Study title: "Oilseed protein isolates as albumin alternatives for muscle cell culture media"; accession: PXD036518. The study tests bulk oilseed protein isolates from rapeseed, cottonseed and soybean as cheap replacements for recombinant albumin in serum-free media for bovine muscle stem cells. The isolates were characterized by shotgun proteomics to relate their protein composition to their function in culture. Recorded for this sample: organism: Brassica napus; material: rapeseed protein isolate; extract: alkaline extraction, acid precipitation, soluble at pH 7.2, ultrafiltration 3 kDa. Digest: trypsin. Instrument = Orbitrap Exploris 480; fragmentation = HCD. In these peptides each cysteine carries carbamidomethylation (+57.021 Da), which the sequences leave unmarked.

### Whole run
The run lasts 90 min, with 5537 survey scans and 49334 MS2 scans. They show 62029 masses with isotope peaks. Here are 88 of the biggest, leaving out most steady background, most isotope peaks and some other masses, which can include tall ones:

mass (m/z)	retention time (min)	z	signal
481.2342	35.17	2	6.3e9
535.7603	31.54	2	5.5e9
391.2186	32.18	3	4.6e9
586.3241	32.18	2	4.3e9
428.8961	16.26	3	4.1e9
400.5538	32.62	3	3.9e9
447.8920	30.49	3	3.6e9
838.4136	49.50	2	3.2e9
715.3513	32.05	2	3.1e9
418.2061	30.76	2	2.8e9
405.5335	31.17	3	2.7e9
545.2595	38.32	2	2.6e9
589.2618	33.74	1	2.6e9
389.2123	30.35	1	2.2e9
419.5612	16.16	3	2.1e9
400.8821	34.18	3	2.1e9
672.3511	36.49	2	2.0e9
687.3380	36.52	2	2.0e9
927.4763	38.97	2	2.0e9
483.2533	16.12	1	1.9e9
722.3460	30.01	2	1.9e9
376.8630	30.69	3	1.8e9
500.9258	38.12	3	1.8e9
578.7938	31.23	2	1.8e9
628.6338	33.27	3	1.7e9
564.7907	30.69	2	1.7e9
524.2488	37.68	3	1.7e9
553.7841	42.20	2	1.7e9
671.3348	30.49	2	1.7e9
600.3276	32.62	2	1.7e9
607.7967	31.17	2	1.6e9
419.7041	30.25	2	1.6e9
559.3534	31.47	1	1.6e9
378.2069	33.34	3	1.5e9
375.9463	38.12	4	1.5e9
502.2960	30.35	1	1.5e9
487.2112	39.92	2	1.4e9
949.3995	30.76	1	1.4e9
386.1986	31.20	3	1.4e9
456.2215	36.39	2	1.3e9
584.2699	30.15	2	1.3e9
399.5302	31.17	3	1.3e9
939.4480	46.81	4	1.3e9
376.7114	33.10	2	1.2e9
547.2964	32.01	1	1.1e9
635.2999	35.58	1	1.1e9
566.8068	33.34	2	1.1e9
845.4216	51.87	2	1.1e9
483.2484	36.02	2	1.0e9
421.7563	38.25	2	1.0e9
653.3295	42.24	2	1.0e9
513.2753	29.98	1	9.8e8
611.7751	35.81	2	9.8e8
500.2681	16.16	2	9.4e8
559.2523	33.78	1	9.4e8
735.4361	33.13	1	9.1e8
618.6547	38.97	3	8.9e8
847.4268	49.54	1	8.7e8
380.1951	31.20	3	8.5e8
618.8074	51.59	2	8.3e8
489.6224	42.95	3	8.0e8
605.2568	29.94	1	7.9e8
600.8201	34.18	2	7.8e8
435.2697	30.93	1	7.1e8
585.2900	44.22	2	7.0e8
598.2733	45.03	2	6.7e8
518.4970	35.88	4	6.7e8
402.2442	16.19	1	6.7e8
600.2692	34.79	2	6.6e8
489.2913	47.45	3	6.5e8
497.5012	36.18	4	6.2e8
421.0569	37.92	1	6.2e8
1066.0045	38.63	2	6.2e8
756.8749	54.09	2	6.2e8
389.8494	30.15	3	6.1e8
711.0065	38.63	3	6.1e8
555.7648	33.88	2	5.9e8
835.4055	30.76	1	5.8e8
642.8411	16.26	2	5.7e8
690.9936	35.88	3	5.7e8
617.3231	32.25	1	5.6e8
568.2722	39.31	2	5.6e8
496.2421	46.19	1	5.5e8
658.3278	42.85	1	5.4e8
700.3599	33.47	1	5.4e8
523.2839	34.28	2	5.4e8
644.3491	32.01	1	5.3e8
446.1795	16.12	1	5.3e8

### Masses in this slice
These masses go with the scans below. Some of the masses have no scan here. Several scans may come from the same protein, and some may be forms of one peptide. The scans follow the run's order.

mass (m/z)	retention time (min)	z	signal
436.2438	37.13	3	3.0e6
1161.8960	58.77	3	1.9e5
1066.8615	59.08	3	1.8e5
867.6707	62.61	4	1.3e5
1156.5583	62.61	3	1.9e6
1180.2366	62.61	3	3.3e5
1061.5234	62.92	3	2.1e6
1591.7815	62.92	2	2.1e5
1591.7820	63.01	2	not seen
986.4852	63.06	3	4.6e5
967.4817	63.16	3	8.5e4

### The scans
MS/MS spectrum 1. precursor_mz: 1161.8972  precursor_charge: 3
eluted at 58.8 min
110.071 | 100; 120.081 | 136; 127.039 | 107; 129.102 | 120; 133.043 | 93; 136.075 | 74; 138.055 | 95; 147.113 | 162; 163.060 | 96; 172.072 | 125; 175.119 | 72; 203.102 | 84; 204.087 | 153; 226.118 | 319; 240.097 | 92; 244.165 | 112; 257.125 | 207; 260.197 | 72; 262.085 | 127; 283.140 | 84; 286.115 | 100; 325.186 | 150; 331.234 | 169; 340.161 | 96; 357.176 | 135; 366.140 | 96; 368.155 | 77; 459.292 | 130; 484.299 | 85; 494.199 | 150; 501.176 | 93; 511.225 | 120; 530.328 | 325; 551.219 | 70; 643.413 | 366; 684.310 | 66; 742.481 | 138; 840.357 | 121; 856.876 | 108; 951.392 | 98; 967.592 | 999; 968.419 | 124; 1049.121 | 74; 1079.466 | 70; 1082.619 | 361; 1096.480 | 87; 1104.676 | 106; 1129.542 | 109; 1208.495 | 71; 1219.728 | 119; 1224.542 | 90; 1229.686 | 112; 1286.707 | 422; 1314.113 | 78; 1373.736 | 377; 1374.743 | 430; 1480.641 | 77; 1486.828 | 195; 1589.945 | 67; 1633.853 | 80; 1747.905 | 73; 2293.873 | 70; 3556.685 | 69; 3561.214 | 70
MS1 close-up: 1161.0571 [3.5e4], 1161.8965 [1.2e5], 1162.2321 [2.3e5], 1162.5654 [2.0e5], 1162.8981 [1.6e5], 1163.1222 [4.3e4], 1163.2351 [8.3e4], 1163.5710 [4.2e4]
Labelled peaks:
m/z 147.113: y1
m/z 260.197: y2
m/z 331.234: y3
m/z 459.292: y4
m/z 530.328: y5
m/z 643.413: y6
m/z 742.481: y7
m/z 967.592: y9
m/z 484.299: y9 2+
m/z 1082.619: y10
m/z 1229.686: y11
m/z 1286.707: y12
m/z 1373.736: y13
m/z 1486.828: y14
m/z 1633.853: y15
m/z 1747.905: y16
m/z 172.072: b2
m/z 286.115: b3
m/z 511.225: b5
m/z 840.357: b9
m/z 968.419: b10
m/z 1096.480: b11
m/z 1224.542: b12
m/z 1480.641: b14
m/z 129.102: y1-H2O
m/z 366.140: b4-NH3
m/z 494.199: b5-NH3
m/z 551.219: b6-NH3
m/z 951.392: b10-NH3
m/z 226.118: int(PQ)
m/z 257.125: int(QQ)
m/z 262.085: int(NM[+15.9949])
m/z 283.140: int(PQG)
m/z 325.186: int(PQV)
m/z 340.161: int(NPQ)
m/z 120.081: immonium F
m/z 1374.743: y13 iso1
Suggested sequence: GNNPQGGSQQQQQQQQNM[+15.9949]LSGFDPQVLAQALK 0.99

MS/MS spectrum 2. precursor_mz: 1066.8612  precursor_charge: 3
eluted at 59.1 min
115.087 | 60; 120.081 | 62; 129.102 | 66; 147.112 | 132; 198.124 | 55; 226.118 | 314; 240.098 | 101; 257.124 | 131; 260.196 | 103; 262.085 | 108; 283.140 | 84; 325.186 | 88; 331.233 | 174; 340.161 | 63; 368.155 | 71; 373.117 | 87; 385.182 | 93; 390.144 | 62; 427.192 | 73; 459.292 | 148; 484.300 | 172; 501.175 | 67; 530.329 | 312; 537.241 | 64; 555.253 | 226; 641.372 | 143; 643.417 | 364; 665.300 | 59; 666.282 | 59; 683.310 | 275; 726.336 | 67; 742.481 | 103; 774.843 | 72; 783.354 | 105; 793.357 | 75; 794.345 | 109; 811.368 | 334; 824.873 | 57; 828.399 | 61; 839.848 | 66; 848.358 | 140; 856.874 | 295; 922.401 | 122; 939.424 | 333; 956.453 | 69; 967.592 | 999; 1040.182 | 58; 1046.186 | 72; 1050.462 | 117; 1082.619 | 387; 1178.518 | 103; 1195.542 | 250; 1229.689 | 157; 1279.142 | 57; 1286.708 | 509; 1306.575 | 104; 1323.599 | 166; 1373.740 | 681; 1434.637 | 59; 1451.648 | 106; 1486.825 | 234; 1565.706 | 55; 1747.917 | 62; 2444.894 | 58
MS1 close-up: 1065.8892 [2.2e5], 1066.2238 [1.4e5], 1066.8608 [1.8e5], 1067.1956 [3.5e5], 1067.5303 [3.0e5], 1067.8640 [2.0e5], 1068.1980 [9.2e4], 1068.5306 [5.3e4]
Against scan 1, the neutral mass is about 285.11 Da lighter. The peaks in common include scan 1's y9, y9 2+, y10, y11, y12, y13, y14 and y16. Moved by the same mass: that scan's b5 to 226.118 (b2 here), b9 to 555.253 (b6 here), b10 to 683.310 (b7 here), b11 to 811.368 (b8 here), b12 to 939.424 (b9 here).
Labelled peaks:
m/z 147.112: y1
m/z 260.196: y2
m/z 331.233: y3
m/z 459.292: y4
m/z 530.329: y5
m/z 643.417: y6
m/z 742.481: y7
m/z 967.592: y9
m/z 484.300: y9 2+
m/z 1082.619: y10
m/z 1229.689: y11
m/z 1286.708: y12
m/z 1373.740: y13
m/z 1486.825: y14
m/z 1747.917: y16
m/z 226.118: b2
m/z 283.140: b3
m/z 340.161: b4
m/z 427.192: b5
m/z 555.253: b6
m/z 683.310: b7
m/z 811.368: b8
m/z 939.424: b9
m/z 1195.542: b11
m/z 1323.599: b12
m/z 1451.648: b13
m/z 1565.706: b14
m/z 129.102: y1-H2O
m/z 537.241: b6-H2O
m/z 665.300: b7-H2O
m/z 666.282: b7-NH3
m/z 793.357: b8-H2O
m/z 794.345: b8-NH3
m/z 922.401: b9-NH3
m/z 1050.462: b10-NH3
m/z 1178.518: b11-NH3
m/z 1306.575: b12-NH3
m/z 1434.637: b13-NH3
m/z 198.124: a2
m/z 257.124: int(QQ)
m/z 262.085: int(NM[+15.9949])
m/z 325.186: int(PQV)
m/z 385.182: int(QQQ)
m/z 390.144: int(QNM[+15.9949])
m/z 120.081: immonium F
Suggested sequence: PQGGSQQQQQQQQNM[+15.9949]LSGFDPQVLAQALK 0.99

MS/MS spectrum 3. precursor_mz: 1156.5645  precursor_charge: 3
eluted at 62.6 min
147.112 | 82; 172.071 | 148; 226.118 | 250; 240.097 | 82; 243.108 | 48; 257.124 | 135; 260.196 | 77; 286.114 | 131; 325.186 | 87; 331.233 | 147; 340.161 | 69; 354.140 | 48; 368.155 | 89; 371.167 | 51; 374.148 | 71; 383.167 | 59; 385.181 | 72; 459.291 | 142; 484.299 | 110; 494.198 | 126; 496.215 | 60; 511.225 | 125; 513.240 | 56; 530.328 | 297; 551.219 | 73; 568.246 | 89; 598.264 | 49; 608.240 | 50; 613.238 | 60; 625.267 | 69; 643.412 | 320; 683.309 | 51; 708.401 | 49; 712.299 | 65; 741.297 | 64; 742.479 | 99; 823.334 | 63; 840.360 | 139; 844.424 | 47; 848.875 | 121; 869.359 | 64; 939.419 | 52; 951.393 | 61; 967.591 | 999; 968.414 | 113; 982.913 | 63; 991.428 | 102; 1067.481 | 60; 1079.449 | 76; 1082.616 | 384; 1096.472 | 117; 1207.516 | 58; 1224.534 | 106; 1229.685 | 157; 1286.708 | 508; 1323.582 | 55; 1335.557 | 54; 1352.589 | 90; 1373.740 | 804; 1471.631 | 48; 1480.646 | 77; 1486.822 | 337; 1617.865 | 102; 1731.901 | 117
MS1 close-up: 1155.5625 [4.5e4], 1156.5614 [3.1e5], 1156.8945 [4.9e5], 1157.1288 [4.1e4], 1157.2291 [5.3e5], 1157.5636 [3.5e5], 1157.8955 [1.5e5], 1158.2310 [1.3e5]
Relative to scan 1, the neutral mass is about 16.00 Da lighter. Shared peaks include that scan's y7, y9, y9 2+, y10, y11, y12, y13 and y14. Shifted by that mass: that scan's y15 to 1617.865, y16 to 1731.901.
Labelled peaks:
m/z 147.112: y1
m/z 260.196: y2
m/z 331.233: y3
m/z 459.291: y4
m/z 530.328: y5
m/z 643.412: y6
m/z 742.479: y7
m/z 967.591: y9
m/z 484.299: y9 2+
m/z 1082.616: y10
m/z 1229.685: y11
m/z 1286.708: y12
m/z 1373.740: y13
m/z 1486.822: y14
m/z 1617.865: y15
m/z 1731.901: y16
m/z 172.071: b2
m/z 286.114: b3
m/z 383.167: b4
m/z 511.225: b5
m/z 568.246: b6
m/z 625.267: b7
m/z 712.299: b8
m/z 840.360: b9
m/z 968.414: b10
m/z 1096.472: b11
m/z 1224.534: b12
m/z 1352.589: b13
m/z 1480.646: b14
m/z 494.198: b5-NH3
m/z 551.219: b6-NH3
m/z 608.240: b7-NH3
m/z 823.334: b9-NH3
m/z 951.393: b10-NH3
m/z 1079.449: b11-NH3
m/z 1207.516: b12-NH3
m/z 1335.557: b13-NH3
m/z 226.118: int(PQ)
m/z 243.108: int(QN)
m/z 257.124: int(QQ)
m/z 325.186: int(PQV)
m/z 340.161: int(NPQ)
m/z 371.167: int(QQN)
m/z 374.148: int(QNM)
m/z 385.181: int(QQQ)
m/z 513.240: int(QQQQ)
Suggested sequence: GNNPQGGSQQQQQQQQNMLSGFDPQVLAQALK 0.99

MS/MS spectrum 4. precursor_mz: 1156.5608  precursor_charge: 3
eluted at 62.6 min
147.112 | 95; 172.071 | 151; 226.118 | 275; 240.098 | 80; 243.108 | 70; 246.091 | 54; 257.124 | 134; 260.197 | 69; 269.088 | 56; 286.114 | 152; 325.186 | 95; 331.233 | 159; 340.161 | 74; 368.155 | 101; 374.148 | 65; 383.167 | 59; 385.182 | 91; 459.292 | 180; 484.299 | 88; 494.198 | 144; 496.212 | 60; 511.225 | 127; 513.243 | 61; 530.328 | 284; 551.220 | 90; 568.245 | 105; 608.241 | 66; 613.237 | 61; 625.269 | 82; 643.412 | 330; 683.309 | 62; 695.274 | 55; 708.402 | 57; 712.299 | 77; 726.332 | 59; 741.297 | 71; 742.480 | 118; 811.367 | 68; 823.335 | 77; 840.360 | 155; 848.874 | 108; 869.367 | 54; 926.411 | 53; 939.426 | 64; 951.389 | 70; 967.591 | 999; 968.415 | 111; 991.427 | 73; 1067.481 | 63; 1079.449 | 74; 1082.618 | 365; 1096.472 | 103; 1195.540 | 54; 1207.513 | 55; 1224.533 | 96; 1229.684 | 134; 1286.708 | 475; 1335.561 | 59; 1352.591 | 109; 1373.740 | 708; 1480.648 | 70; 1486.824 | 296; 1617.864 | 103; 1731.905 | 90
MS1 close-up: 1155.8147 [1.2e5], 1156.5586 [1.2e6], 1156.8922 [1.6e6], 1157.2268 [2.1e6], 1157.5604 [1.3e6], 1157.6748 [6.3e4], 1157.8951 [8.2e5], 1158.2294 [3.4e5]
Same precursor as scan 3 and at about the same time. Shared peaks include scan 3's y9 2+, y10, y11, y12, y13, y14, y15 and y16.
Labelled peaks:
m/z 147.112: y1
m/z 260.197: y2
m/z 331.233: y3
m/z 459.292: y4
m/z 530.328: y5
m/z 643.412: y6
m/z 742.480: y7
m/z 967.591: y9
m/z 484.299: y9 2+
m/z 1082.618: y10
m/z 1229.684: y11
m/z 1286.708: y12
m/z 1373.740: y13
m/z 1486.824: y14
m/z 1617.864: y15
m/z 1731.905: y16
m/z 172.071: b2
m/z 286.114: b3
m/z 383.167: b4
m/z 511.225: b5
m/z 568.245: b6
m/z 625.269: b7
m/z 712.299: b8
m/z 840.360: b9
m/z 968.415: b10
m/z 1096.472: b11
m/z 1224.533: b12
m/z 1352.591: b13
m/z 1480.648: b14
m/z 269.088: b3-NH3
m/z 494.198: b5-NH3
m/z 551.220: b6-NH3
m/z 608.241: b7-NH3
m/z 695.274: b8-NH3
m/z 823.335: b9-NH3
m/z 951.389: b10-NH3
m/z 1079.449: b11-NH3
m/z 1207.513: b12-NH3
m/z 1335.561: b13-NH3
m/z 226.118: int(PQ)
m/z 243.108: int(QN)
m/z 246.091: int(NM)
m/z 257.124: int(QQ)
m/z 325.186: int(PQV)
m/z 340.161: int(NPQ)
m/z 374.148: int(QNM)
m/z 385.182: int(QQQ)
m/z 513.243: int(QQQQ)
Suggested sequence: GNNPQGGSQQQQQQQQNMLSGFDPQVLAQALK 0.99

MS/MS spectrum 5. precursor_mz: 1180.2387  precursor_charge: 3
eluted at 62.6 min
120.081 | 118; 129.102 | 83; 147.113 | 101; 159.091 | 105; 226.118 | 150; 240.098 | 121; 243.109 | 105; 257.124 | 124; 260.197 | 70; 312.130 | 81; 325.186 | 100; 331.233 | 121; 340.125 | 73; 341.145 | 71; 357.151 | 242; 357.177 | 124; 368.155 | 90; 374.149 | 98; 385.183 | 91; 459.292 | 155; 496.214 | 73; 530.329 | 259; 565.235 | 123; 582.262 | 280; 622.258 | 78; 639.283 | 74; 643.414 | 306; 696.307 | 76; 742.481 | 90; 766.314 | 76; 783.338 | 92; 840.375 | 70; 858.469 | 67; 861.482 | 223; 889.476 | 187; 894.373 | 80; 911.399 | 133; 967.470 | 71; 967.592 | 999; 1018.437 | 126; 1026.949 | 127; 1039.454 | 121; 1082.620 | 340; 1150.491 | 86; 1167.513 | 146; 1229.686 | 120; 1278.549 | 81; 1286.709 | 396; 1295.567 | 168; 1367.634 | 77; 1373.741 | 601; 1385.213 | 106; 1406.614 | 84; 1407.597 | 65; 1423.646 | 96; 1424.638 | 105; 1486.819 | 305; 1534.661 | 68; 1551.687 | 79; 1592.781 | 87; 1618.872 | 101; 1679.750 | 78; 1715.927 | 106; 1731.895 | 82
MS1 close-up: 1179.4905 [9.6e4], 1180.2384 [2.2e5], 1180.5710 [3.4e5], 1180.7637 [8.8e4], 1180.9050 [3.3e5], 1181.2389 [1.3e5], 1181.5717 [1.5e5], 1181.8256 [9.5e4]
Relative to scan 3, the neutral mass is about 71.02 Da heavier. The two peak together, so the shorter may have broken off the longer in the ion source. The peaks in common include scan 3's y7, y9, y10, y11, y12, y13, y14 and y16. Moved by the same mass: scan 3's b5 to 582.262 (b6 here), b6 to 639.283 (b7 here), b8 to 783.338 (b9 here), b9 to 911.399 (b10 here), b10 to 1039.454 (b11 here).
Labelled peaks:
m/z 147.113: y1
m/z 260.197: y2
m/z 331.233: y3
m/z 459.292: y4
m/z 530.329: y5
m/z 643.414: y6
m/z 742.481: y7
m/z 967.592: y9
m/z 1082.620: y10
m/z 1229.686: y11
m/z 1286.709: y12
m/z 1373.741: y13
m/z 1486.819: y14
m/z 1731.895: y16
m/z 243.109: b3
m/z 357.151: b4
m/z 582.262: b6
m/z 639.283: b7
m/z 696.307: b8
m/z 783.338: b9
m/z 911.399: b10
m/z 1039.454: b11
m/z 1167.513: b12
m/z 1295.567: b13
m/z 1551.687: b15
m/z 1679.750: b16
m/z 129.102: y1-H2O
m/z 340.125: b4-NH3
m/z 565.235: b6-NH3
m/z 622.258: b7-NH3
m/z 766.314: b9-NH3
m/z 894.373: b10-NH3
m/z 1150.491: b12-NH3
m/z 1278.549: b13-NH3
m/z 1406.614: b14-NH3
m/z 1534.661: b15-NH3
m/z 226.118: int(PQ)
m/z 257.124: int(QQ)
m/z 325.186: int(PQV)
m/z 341.145: int(DPQ)
m/z 374.149: int(QNM)
m/z 385.183: int(QQQ)
m/z 120.081: immonium F
Suggested sequence: AGNNPQGGSQQQQQQQQNMLSGFDPQVLAQALK 0.99

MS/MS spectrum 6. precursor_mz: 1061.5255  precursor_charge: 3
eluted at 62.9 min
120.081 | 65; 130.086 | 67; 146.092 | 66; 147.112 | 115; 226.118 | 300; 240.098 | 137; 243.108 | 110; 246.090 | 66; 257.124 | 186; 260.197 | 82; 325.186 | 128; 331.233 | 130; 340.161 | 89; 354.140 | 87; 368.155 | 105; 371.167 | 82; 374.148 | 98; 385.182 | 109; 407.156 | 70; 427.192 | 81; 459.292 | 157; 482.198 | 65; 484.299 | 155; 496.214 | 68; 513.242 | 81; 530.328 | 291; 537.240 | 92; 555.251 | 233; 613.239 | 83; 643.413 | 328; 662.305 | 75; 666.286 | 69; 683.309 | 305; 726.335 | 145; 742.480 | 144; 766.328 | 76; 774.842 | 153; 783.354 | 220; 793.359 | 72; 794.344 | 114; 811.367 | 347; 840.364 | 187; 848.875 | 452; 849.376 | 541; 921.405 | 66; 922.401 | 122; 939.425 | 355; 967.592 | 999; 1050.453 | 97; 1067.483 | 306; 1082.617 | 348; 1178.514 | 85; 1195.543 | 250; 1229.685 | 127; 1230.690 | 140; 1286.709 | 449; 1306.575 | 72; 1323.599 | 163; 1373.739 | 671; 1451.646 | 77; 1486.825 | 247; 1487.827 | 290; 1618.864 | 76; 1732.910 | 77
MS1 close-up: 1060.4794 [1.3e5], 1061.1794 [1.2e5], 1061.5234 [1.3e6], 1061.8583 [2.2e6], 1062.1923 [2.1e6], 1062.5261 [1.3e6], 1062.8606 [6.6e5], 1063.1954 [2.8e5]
Relative to scan 2, this peptide measures about 16.01 Da lighter. Shared peaks include scan 2's y7, y9, y9 2+, y10, y11, y12, y13 and y14.
Labelled peaks:
m/z 147.112: y1
m/z 260.197: y2
m/z 331.233: y3
m/z 459.292: y4
m/z 530.328: y5
m/z 643.413: y6
m/z 742.480: y7
m/z 967.592: y9
m/z 484.299: y9 2+
m/z 1082.617: y10
m/z 1229.685: y11
m/z 1286.709: y12
m/z 1373.739: y13
m/z 1486.825: y14
m/z 226.118: b2
m/z 340.161: b4
m/z 427.192: b5
m/z 555.251: b6
m/z 683.309: b7
m/z 811.367: b8
m/z 939.425: b9
m/z 1067.483: b10
m/z 1195.543: b11
m/z 1323.599: b12
m/z 130.086: y1-NH3
m/z 537.240: b6-H2O
m/z 666.286: b7-NH3
m/z 793.359: b8-H2O
m/z 794.344: b8-NH3
m/z 922.401: b9-NH3
m/z 1050.453: b10-NH3
m/z 1178.514: b11-NH3
m/z 1306.575: b12-NH3
m/z 243.108: int(QN)
m/z 246.090: int(NM)
m/z 257.124: int(QQ)
m/z 325.186: int(PQV)
m/z 371.167: int(QQN)
m/z 374.148: int(QNM)
m/z 385.182: int(QQQ)
m/z 407.156: int(SGFD)
m/z 513.242: int(QQQQ)
m/z 120.081: immonium F
m/z 1230.690: y11 iso1
m/z 1487.827: y14 iso1
Suggested sequence: PQGGSQQQQQQQQNMLSGFDPQVLAQALK 0.99

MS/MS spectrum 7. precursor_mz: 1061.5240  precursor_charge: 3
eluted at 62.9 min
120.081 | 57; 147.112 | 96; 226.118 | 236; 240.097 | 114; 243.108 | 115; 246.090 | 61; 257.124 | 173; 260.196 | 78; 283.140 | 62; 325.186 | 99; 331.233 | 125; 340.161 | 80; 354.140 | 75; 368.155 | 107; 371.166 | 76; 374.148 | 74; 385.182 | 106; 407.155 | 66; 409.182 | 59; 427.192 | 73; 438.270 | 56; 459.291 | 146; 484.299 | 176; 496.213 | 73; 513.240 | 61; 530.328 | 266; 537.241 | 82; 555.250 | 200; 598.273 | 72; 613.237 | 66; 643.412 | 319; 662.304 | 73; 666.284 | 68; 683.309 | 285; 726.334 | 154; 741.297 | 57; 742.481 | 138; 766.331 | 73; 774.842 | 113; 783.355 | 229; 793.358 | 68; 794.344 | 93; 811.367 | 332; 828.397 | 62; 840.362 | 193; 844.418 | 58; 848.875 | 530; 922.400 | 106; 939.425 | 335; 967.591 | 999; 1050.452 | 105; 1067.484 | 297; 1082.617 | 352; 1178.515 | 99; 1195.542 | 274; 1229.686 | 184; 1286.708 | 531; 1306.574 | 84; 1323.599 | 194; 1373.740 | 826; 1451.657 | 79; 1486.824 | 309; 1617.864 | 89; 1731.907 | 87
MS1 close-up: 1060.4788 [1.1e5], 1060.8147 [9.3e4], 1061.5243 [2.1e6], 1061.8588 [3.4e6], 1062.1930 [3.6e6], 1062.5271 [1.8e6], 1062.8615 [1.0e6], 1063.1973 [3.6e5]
Same precursor as scan 6 and at about the same time. Shared peaks include that scan's y7, y9, y9 2+, y10, y11, y12, y13 and y14.
Labelled peaks:
m/z 147.112: y1
m/z 260.196: y2
m/z 331.233: y3
m/z 459.291: y4
m/z 530.328: y5
m/z 643.412: y6
m/z 742.481: y7
m/z 967.591: y9
m/z 484.299: y9 2+
m/z 1082.617: y10
m/z 1229.686: y11
m/z 1286.708: y12
m/z 1373.740: y13
m/z 1486.824: y14
m/z 1617.864: y15
m/z 1731.907: y16
m/z 226.118: b2
m/z 283.140: b3
m/z 340.161: b4
m/z 427.192: b5
m/z 555.250: b6
m/z 683.309: b7
m/z 811.367: b8
m/z 939.425: b9
m/z 1067.484: b10
m/z 1195.542: b11
m/z 1323.599: b12
m/z 1451.657: b13
m/z 409.182: b5-H2O
m/z 537.241: b6-H2O
m/z 666.284: b7-NH3
m/z 793.358: b8-H2O
m/z 794.344: b8-NH3
m/z 922.400: b9-NH3
m/z 1050.452: b10-NH3
m/z 1178.515: b11-NH3
m/z 1306.574: b12-NH3
m/z 243.108: int(QN)
m/z 246.090: int(NM)
m/z 257.124: int(QQ)
m/z 325.186: int(PQV)
m/z 371.166: int(QQN)
m/z 374.148: int(QNM)
m/z 385.182: int(QQQ)
m/z 407.155: int(SGFD)
m/z 438.270: int(PQVL)
m/z 513.240: int(QQQQ)
m/z 120.081: immonium F
Suggested sequence: PQGGSQQQQQQQQNMLSGFDPQVLAQALK 0.99

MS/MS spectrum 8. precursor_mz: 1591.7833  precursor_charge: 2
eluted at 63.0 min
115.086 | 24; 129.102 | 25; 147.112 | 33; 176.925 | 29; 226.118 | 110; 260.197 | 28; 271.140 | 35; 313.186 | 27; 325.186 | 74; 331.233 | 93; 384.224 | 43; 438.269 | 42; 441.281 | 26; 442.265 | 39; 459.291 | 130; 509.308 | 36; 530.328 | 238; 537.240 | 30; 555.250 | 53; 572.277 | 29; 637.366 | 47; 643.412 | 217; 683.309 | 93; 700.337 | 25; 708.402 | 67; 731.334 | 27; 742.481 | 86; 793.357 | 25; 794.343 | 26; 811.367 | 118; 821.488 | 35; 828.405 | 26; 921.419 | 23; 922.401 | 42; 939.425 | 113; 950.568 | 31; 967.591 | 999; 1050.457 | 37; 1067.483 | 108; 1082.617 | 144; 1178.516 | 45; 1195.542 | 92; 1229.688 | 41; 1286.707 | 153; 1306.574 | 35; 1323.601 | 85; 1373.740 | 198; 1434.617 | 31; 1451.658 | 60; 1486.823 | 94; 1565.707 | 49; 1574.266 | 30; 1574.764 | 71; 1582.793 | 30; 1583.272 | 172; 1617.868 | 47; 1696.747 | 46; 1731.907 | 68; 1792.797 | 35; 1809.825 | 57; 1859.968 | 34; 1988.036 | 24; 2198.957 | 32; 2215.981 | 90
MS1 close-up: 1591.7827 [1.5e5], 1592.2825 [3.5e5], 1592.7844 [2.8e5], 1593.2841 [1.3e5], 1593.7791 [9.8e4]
Same neutral mass as scan 7, at another charge and at about the same time. Shared peaks include that scan's y9, y10, y11, y12, y13, y14, y15 and y16.
Labelled peaks:
m/z 147.112: y1
m/z 260.197: y2
m/z 331.233: y3
m/z 459.291: y4
m/z 530.328: y5
m/z 643.412: y6
m/z 742.481: y7
m/z 967.591: y9
m/z 1082.617: y10
m/z 1229.688: y11
m/z 1286.707: y12
m/z 1373.740: y13
m/z 1486.823: y14
m/z 1617.868: y15
m/z 1731.907: y16
m/z 1859.968: y17
m/z 1988.036: y18
m/z 226.118: b2
m/z 555.250: b6
m/z 683.309: b7
m/z 811.367: b8
m/z 939.425: b9
m/z 1067.483: b10
m/z 1195.542: b11
m/z 1323.601: b12
m/z 1451.658: b13
m/z 1565.707: b14
m/z 1696.747: b15
m/z 1809.825: b16
m/z 2215.981: b20
m/z 129.102: y1-H2O
m/z 441.281: y4-H2O
m/z 442.265: y4-NH3
m/z 950.568: y9-NH3
m/z 537.240: b6-H2O
m/z 793.357: b8-H2O
m/z 794.343: b8-NH3
m/z 921.419: b9-H2O
m/z 922.401: b9-NH3
m/z 1050.457: b10-NH3
m/z 1178.516: b11-NH3
m/z 1306.574: b12-NH3
m/z 1792.797: b16-NH3
m/z 2198.957: b20-NH3
m/z 1583.272: precursor-NH3 2+
m/z 271.140: int(AQA)
m/z 313.186: int(LAQ)
m/z 325.186: int(PQV)
m/z 384.224: int(LAQA)
m/z 438.269: int(PQVL)
m/z 509.308: int(PQVLA)
m/z 637.366: int(PQVLAQ)
Suggested sequence: PQGGSQQQQQQQQNMLSGFDPQVLAQALK 0.99

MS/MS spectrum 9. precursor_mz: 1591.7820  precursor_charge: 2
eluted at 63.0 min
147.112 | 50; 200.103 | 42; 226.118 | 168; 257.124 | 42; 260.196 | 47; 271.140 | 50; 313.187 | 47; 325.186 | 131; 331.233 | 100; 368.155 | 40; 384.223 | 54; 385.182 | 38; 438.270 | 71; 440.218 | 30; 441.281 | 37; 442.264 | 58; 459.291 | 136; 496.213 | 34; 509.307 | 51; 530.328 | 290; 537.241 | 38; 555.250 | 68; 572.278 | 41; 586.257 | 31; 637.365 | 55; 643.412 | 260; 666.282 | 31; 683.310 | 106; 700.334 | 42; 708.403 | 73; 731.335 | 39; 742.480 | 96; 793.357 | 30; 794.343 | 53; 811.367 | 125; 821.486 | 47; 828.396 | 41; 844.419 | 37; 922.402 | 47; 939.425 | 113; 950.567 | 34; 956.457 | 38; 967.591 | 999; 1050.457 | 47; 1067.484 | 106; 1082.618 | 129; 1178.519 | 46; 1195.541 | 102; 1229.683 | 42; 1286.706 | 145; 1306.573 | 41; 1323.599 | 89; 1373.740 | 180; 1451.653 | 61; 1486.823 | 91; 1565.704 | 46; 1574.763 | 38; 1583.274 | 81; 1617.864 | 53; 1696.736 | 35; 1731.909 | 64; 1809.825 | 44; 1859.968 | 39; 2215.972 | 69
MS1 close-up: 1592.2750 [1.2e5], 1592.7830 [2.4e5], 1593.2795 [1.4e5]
The same neutral mass as scan 7, at another charge and at about the same time. The peaks in common include that scan's y9, y10, y11, y12, y13, y14, y15 and y16.
Labelled peaks:
m/z 147.112: y1
m/z 260.196: y2
m/z 331.233: y3
m/z 459.291: y4
m/z 530.328: y5
m/z 643.412: y6
m/z 742.480: y7
m/z 967.591: y9
m/z 1082.618: y10
m/z 1229.683: y11
m/z 1286.706: y12
m/z 1373.740: y13
m/z 1486.823: y14
m/z 1617.864: y15
m/z 1731.909: y16
m/z 1859.968: y17
m/z 226.118: b2
m/z 555.250: b6
m/z 683.310: b7
m/z 811.367: b8
m/z 939.425: b9
m/z 1067.484: b10
m/z 1195.541: b11
m/z 1323.599: b12
m/z 1451.653: b13
m/z 1565.704: b14
m/z 1696.736: b15
m/z 1809.825: b16
m/z 2215.972: b20
m/z 441.281: y4-H2O
m/z 442.264: y4-NH3
m/z 950.567: y9-NH3
m/z 537.241: b6-H2O
m/z 666.282: b7-NH3
m/z 793.357: b8-H2O
m/z 794.343: b8-NH3
m/z 922.402: b9-NH3
m/z 1050.457: b10-NH3
m/z 1178.519: b11-NH3
m/z 1306.573: b12-NH3
m/z 1583.274: precursor-NH3 2+
m/z 200.103: int(AQ)
m/z 257.124: int(QQ)
m/z 271.140: int(AQA)
m/z 313.187: int(LAQ)
m/z 325.186: int(PQV)
m/z 384.223: int(LAQA)
m/z 385.182: int(QQQ)
m/z 438.270: int(PQVL)
m/z 509.307: int(PQVLA)
m/z 637.365: int(PQVLAQ)
Suggested sequence: PQGGSQQQQQQQQNMLSGFDPQVLAQALK 0.99

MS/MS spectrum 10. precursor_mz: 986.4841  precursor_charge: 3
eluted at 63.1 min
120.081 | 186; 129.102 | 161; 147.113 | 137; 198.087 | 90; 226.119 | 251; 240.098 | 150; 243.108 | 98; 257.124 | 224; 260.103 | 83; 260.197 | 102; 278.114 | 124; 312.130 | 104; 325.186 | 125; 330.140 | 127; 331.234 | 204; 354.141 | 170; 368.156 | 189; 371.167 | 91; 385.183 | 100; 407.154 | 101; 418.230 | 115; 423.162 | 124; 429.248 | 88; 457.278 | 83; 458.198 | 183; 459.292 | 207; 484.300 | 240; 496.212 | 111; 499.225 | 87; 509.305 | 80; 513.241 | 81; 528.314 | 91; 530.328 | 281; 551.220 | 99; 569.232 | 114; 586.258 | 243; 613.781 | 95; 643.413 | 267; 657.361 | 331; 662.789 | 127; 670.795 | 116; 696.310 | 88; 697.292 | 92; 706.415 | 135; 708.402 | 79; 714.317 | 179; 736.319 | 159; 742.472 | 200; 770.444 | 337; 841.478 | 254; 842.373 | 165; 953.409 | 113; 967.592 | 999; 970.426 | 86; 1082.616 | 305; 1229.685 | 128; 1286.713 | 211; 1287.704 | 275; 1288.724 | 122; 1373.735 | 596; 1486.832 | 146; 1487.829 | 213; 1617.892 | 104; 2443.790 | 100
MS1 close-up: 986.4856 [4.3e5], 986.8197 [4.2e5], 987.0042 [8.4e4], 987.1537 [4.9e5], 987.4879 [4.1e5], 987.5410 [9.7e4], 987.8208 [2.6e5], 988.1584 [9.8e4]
Relative to scan 9, the neutral mass is about 225.12 Da lighter. Recurring here: that scan's y6, y7, y9, y10, y11, y12, y13 and y14. Moved by the same mass: that scan's b6 to 330.140 (b4 here), b7 to 458.198 (b5 here), b8 to 586.258 (b6 here), b9 to 714.317 (b7 here), b10 to 842.373 (b8 here).
Labelled peaks:
m/z 147.113: y1
m/z 260.197: y2
m/z 331.234: y3
m/z 459.292: y4
m/z 530.328: y5
m/z 643.413: y6
m/z 742.472: y7
m/z 967.592: y9
m/z 484.300: y9 2+
m/z 1082.616: y10
m/z 1229.685: y11
m/z 1286.713: y12
m/z 1373.735: y13
m/z 1486.832: y14
m/z 330.140: b4
m/z 458.198: b5
m/z 586.258: b6
m/z 714.317: b7
m/z 842.373: b8
m/z 970.426: b9
m/z 129.102: y1-H2O
m/z 312.130: b4-H2O
m/z 569.232: b6-NH3
m/z 696.310: b7-H2O
m/z 697.292: b7-NH3
m/z 953.409: b9-NH3
m/z 226.119: int(PQ)
m/z 243.108: int(QN)
m/z 257.124: int(QQ)
m/z 325.186: int(PQV)
m/z 371.167: int(QQN)
m/z 385.183: int(QQQ)
m/z 407.154: int(SGFD)
m/z 499.225: int(QQQN)
m/z 509.305: int(PQVLA)
m/z 513.241: int(QQQQ)
m/z 120.081: immonium F
m/z 1487.829: y14 iso1
Suggested sequence: GGSQQQQQQQQNMLSGFDPQVLAQALK 0.99

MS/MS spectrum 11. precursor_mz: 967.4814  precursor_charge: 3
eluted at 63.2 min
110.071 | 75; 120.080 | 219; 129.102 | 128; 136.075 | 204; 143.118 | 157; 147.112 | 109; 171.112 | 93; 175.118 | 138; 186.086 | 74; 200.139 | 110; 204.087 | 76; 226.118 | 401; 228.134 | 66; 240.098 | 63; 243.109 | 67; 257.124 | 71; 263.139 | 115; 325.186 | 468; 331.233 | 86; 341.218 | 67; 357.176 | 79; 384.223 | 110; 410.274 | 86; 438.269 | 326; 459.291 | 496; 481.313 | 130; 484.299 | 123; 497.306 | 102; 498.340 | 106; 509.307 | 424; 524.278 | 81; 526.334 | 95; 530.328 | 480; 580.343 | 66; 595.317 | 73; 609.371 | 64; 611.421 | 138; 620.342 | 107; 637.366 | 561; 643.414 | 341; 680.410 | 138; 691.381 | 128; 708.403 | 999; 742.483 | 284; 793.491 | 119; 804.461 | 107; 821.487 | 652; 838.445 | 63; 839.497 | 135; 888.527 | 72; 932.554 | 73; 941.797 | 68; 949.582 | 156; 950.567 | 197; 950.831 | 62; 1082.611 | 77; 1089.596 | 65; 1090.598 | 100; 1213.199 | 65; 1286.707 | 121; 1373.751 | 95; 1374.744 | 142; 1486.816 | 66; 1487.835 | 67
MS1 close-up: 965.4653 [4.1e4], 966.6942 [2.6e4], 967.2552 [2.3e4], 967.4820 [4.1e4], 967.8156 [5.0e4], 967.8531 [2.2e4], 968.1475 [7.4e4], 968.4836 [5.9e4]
Against scan 10, this peptide measures about 57.01 Da lighter. Shared peaks include scan 10's y5, y6, y7, y9 2+, y10, y12, y13 and y14.
Labelled peaks:
m/z 147.112: y1
m/z 331.233: y3
m/z 459.291: y4
m/z 530.328: y5
m/z 643.414: y6
m/z 742.483: y7
m/z 484.299: y9 2+
m/z 1082.611: y10
m/z 1286.707: y12
m/z 1373.751: y13
m/z 1486.816: y14
m/z 129.102: y1-H2O
m/z 950.567: y9-NH3
m/z 325.186: int(PQV)
m/z 341.218: int(QVL)
m/z 384.223: int(LAQA)
m/z 438.269: int(PQVL)
m/z 509.307: int(PQVLA)
m/z 637.366: int(PQVLAQ)
m/z 120.080: immonium F
m/z 1374.744: y13 iso1
Suggested sequence: GSQQQQQQQQNMLSGFDPQVLAQALK 0.90

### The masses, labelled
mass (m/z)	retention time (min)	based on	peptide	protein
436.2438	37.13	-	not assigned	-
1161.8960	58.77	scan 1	GNNPQGGSQQQQQQQQNM[+15.9949]LSGFDPQVLAQALK	CRU1
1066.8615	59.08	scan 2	PQGGSQQQQQQQQNM[+15.9949]LSGFDPQVLAQALK	CRU1
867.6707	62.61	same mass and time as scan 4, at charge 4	GNNPQGGSQQQQQQQQNMLSGFDPQVLAQALK	CRU1
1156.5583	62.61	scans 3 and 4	GNNPQGGSQQQQQQQQNMLSGFDPQVLAQALK	CRU1
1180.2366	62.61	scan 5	AGNNPQGGSQQQQQQQQNMLSGFDPQVLAQALK	CRU1
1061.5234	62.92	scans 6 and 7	PQGGSQQQQQQQQNMLSGFDPQVLAQALK	CRU1
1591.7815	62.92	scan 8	PQGGSQQQQQQQQNMLSGFDPQVLAQALK	CRU1
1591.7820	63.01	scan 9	PQGGSQQQQQQQQNMLSGFDPQVLAQALK	CRU1
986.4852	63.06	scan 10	GGSQQQQQQQQNMLSGFDPQVLAQALK	CRU1
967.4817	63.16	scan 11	GSQQQQQQQQNMLSGFDPQVLAQALK	CRU1

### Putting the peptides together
- Scans 1, 2, 3, 4, 5, 6, 7, 8, 9, 10 and 11: 5 peptides of Cruciferin CRU1 (CRU1, P33525). These scans cover residues 232-264 of its 509 residues.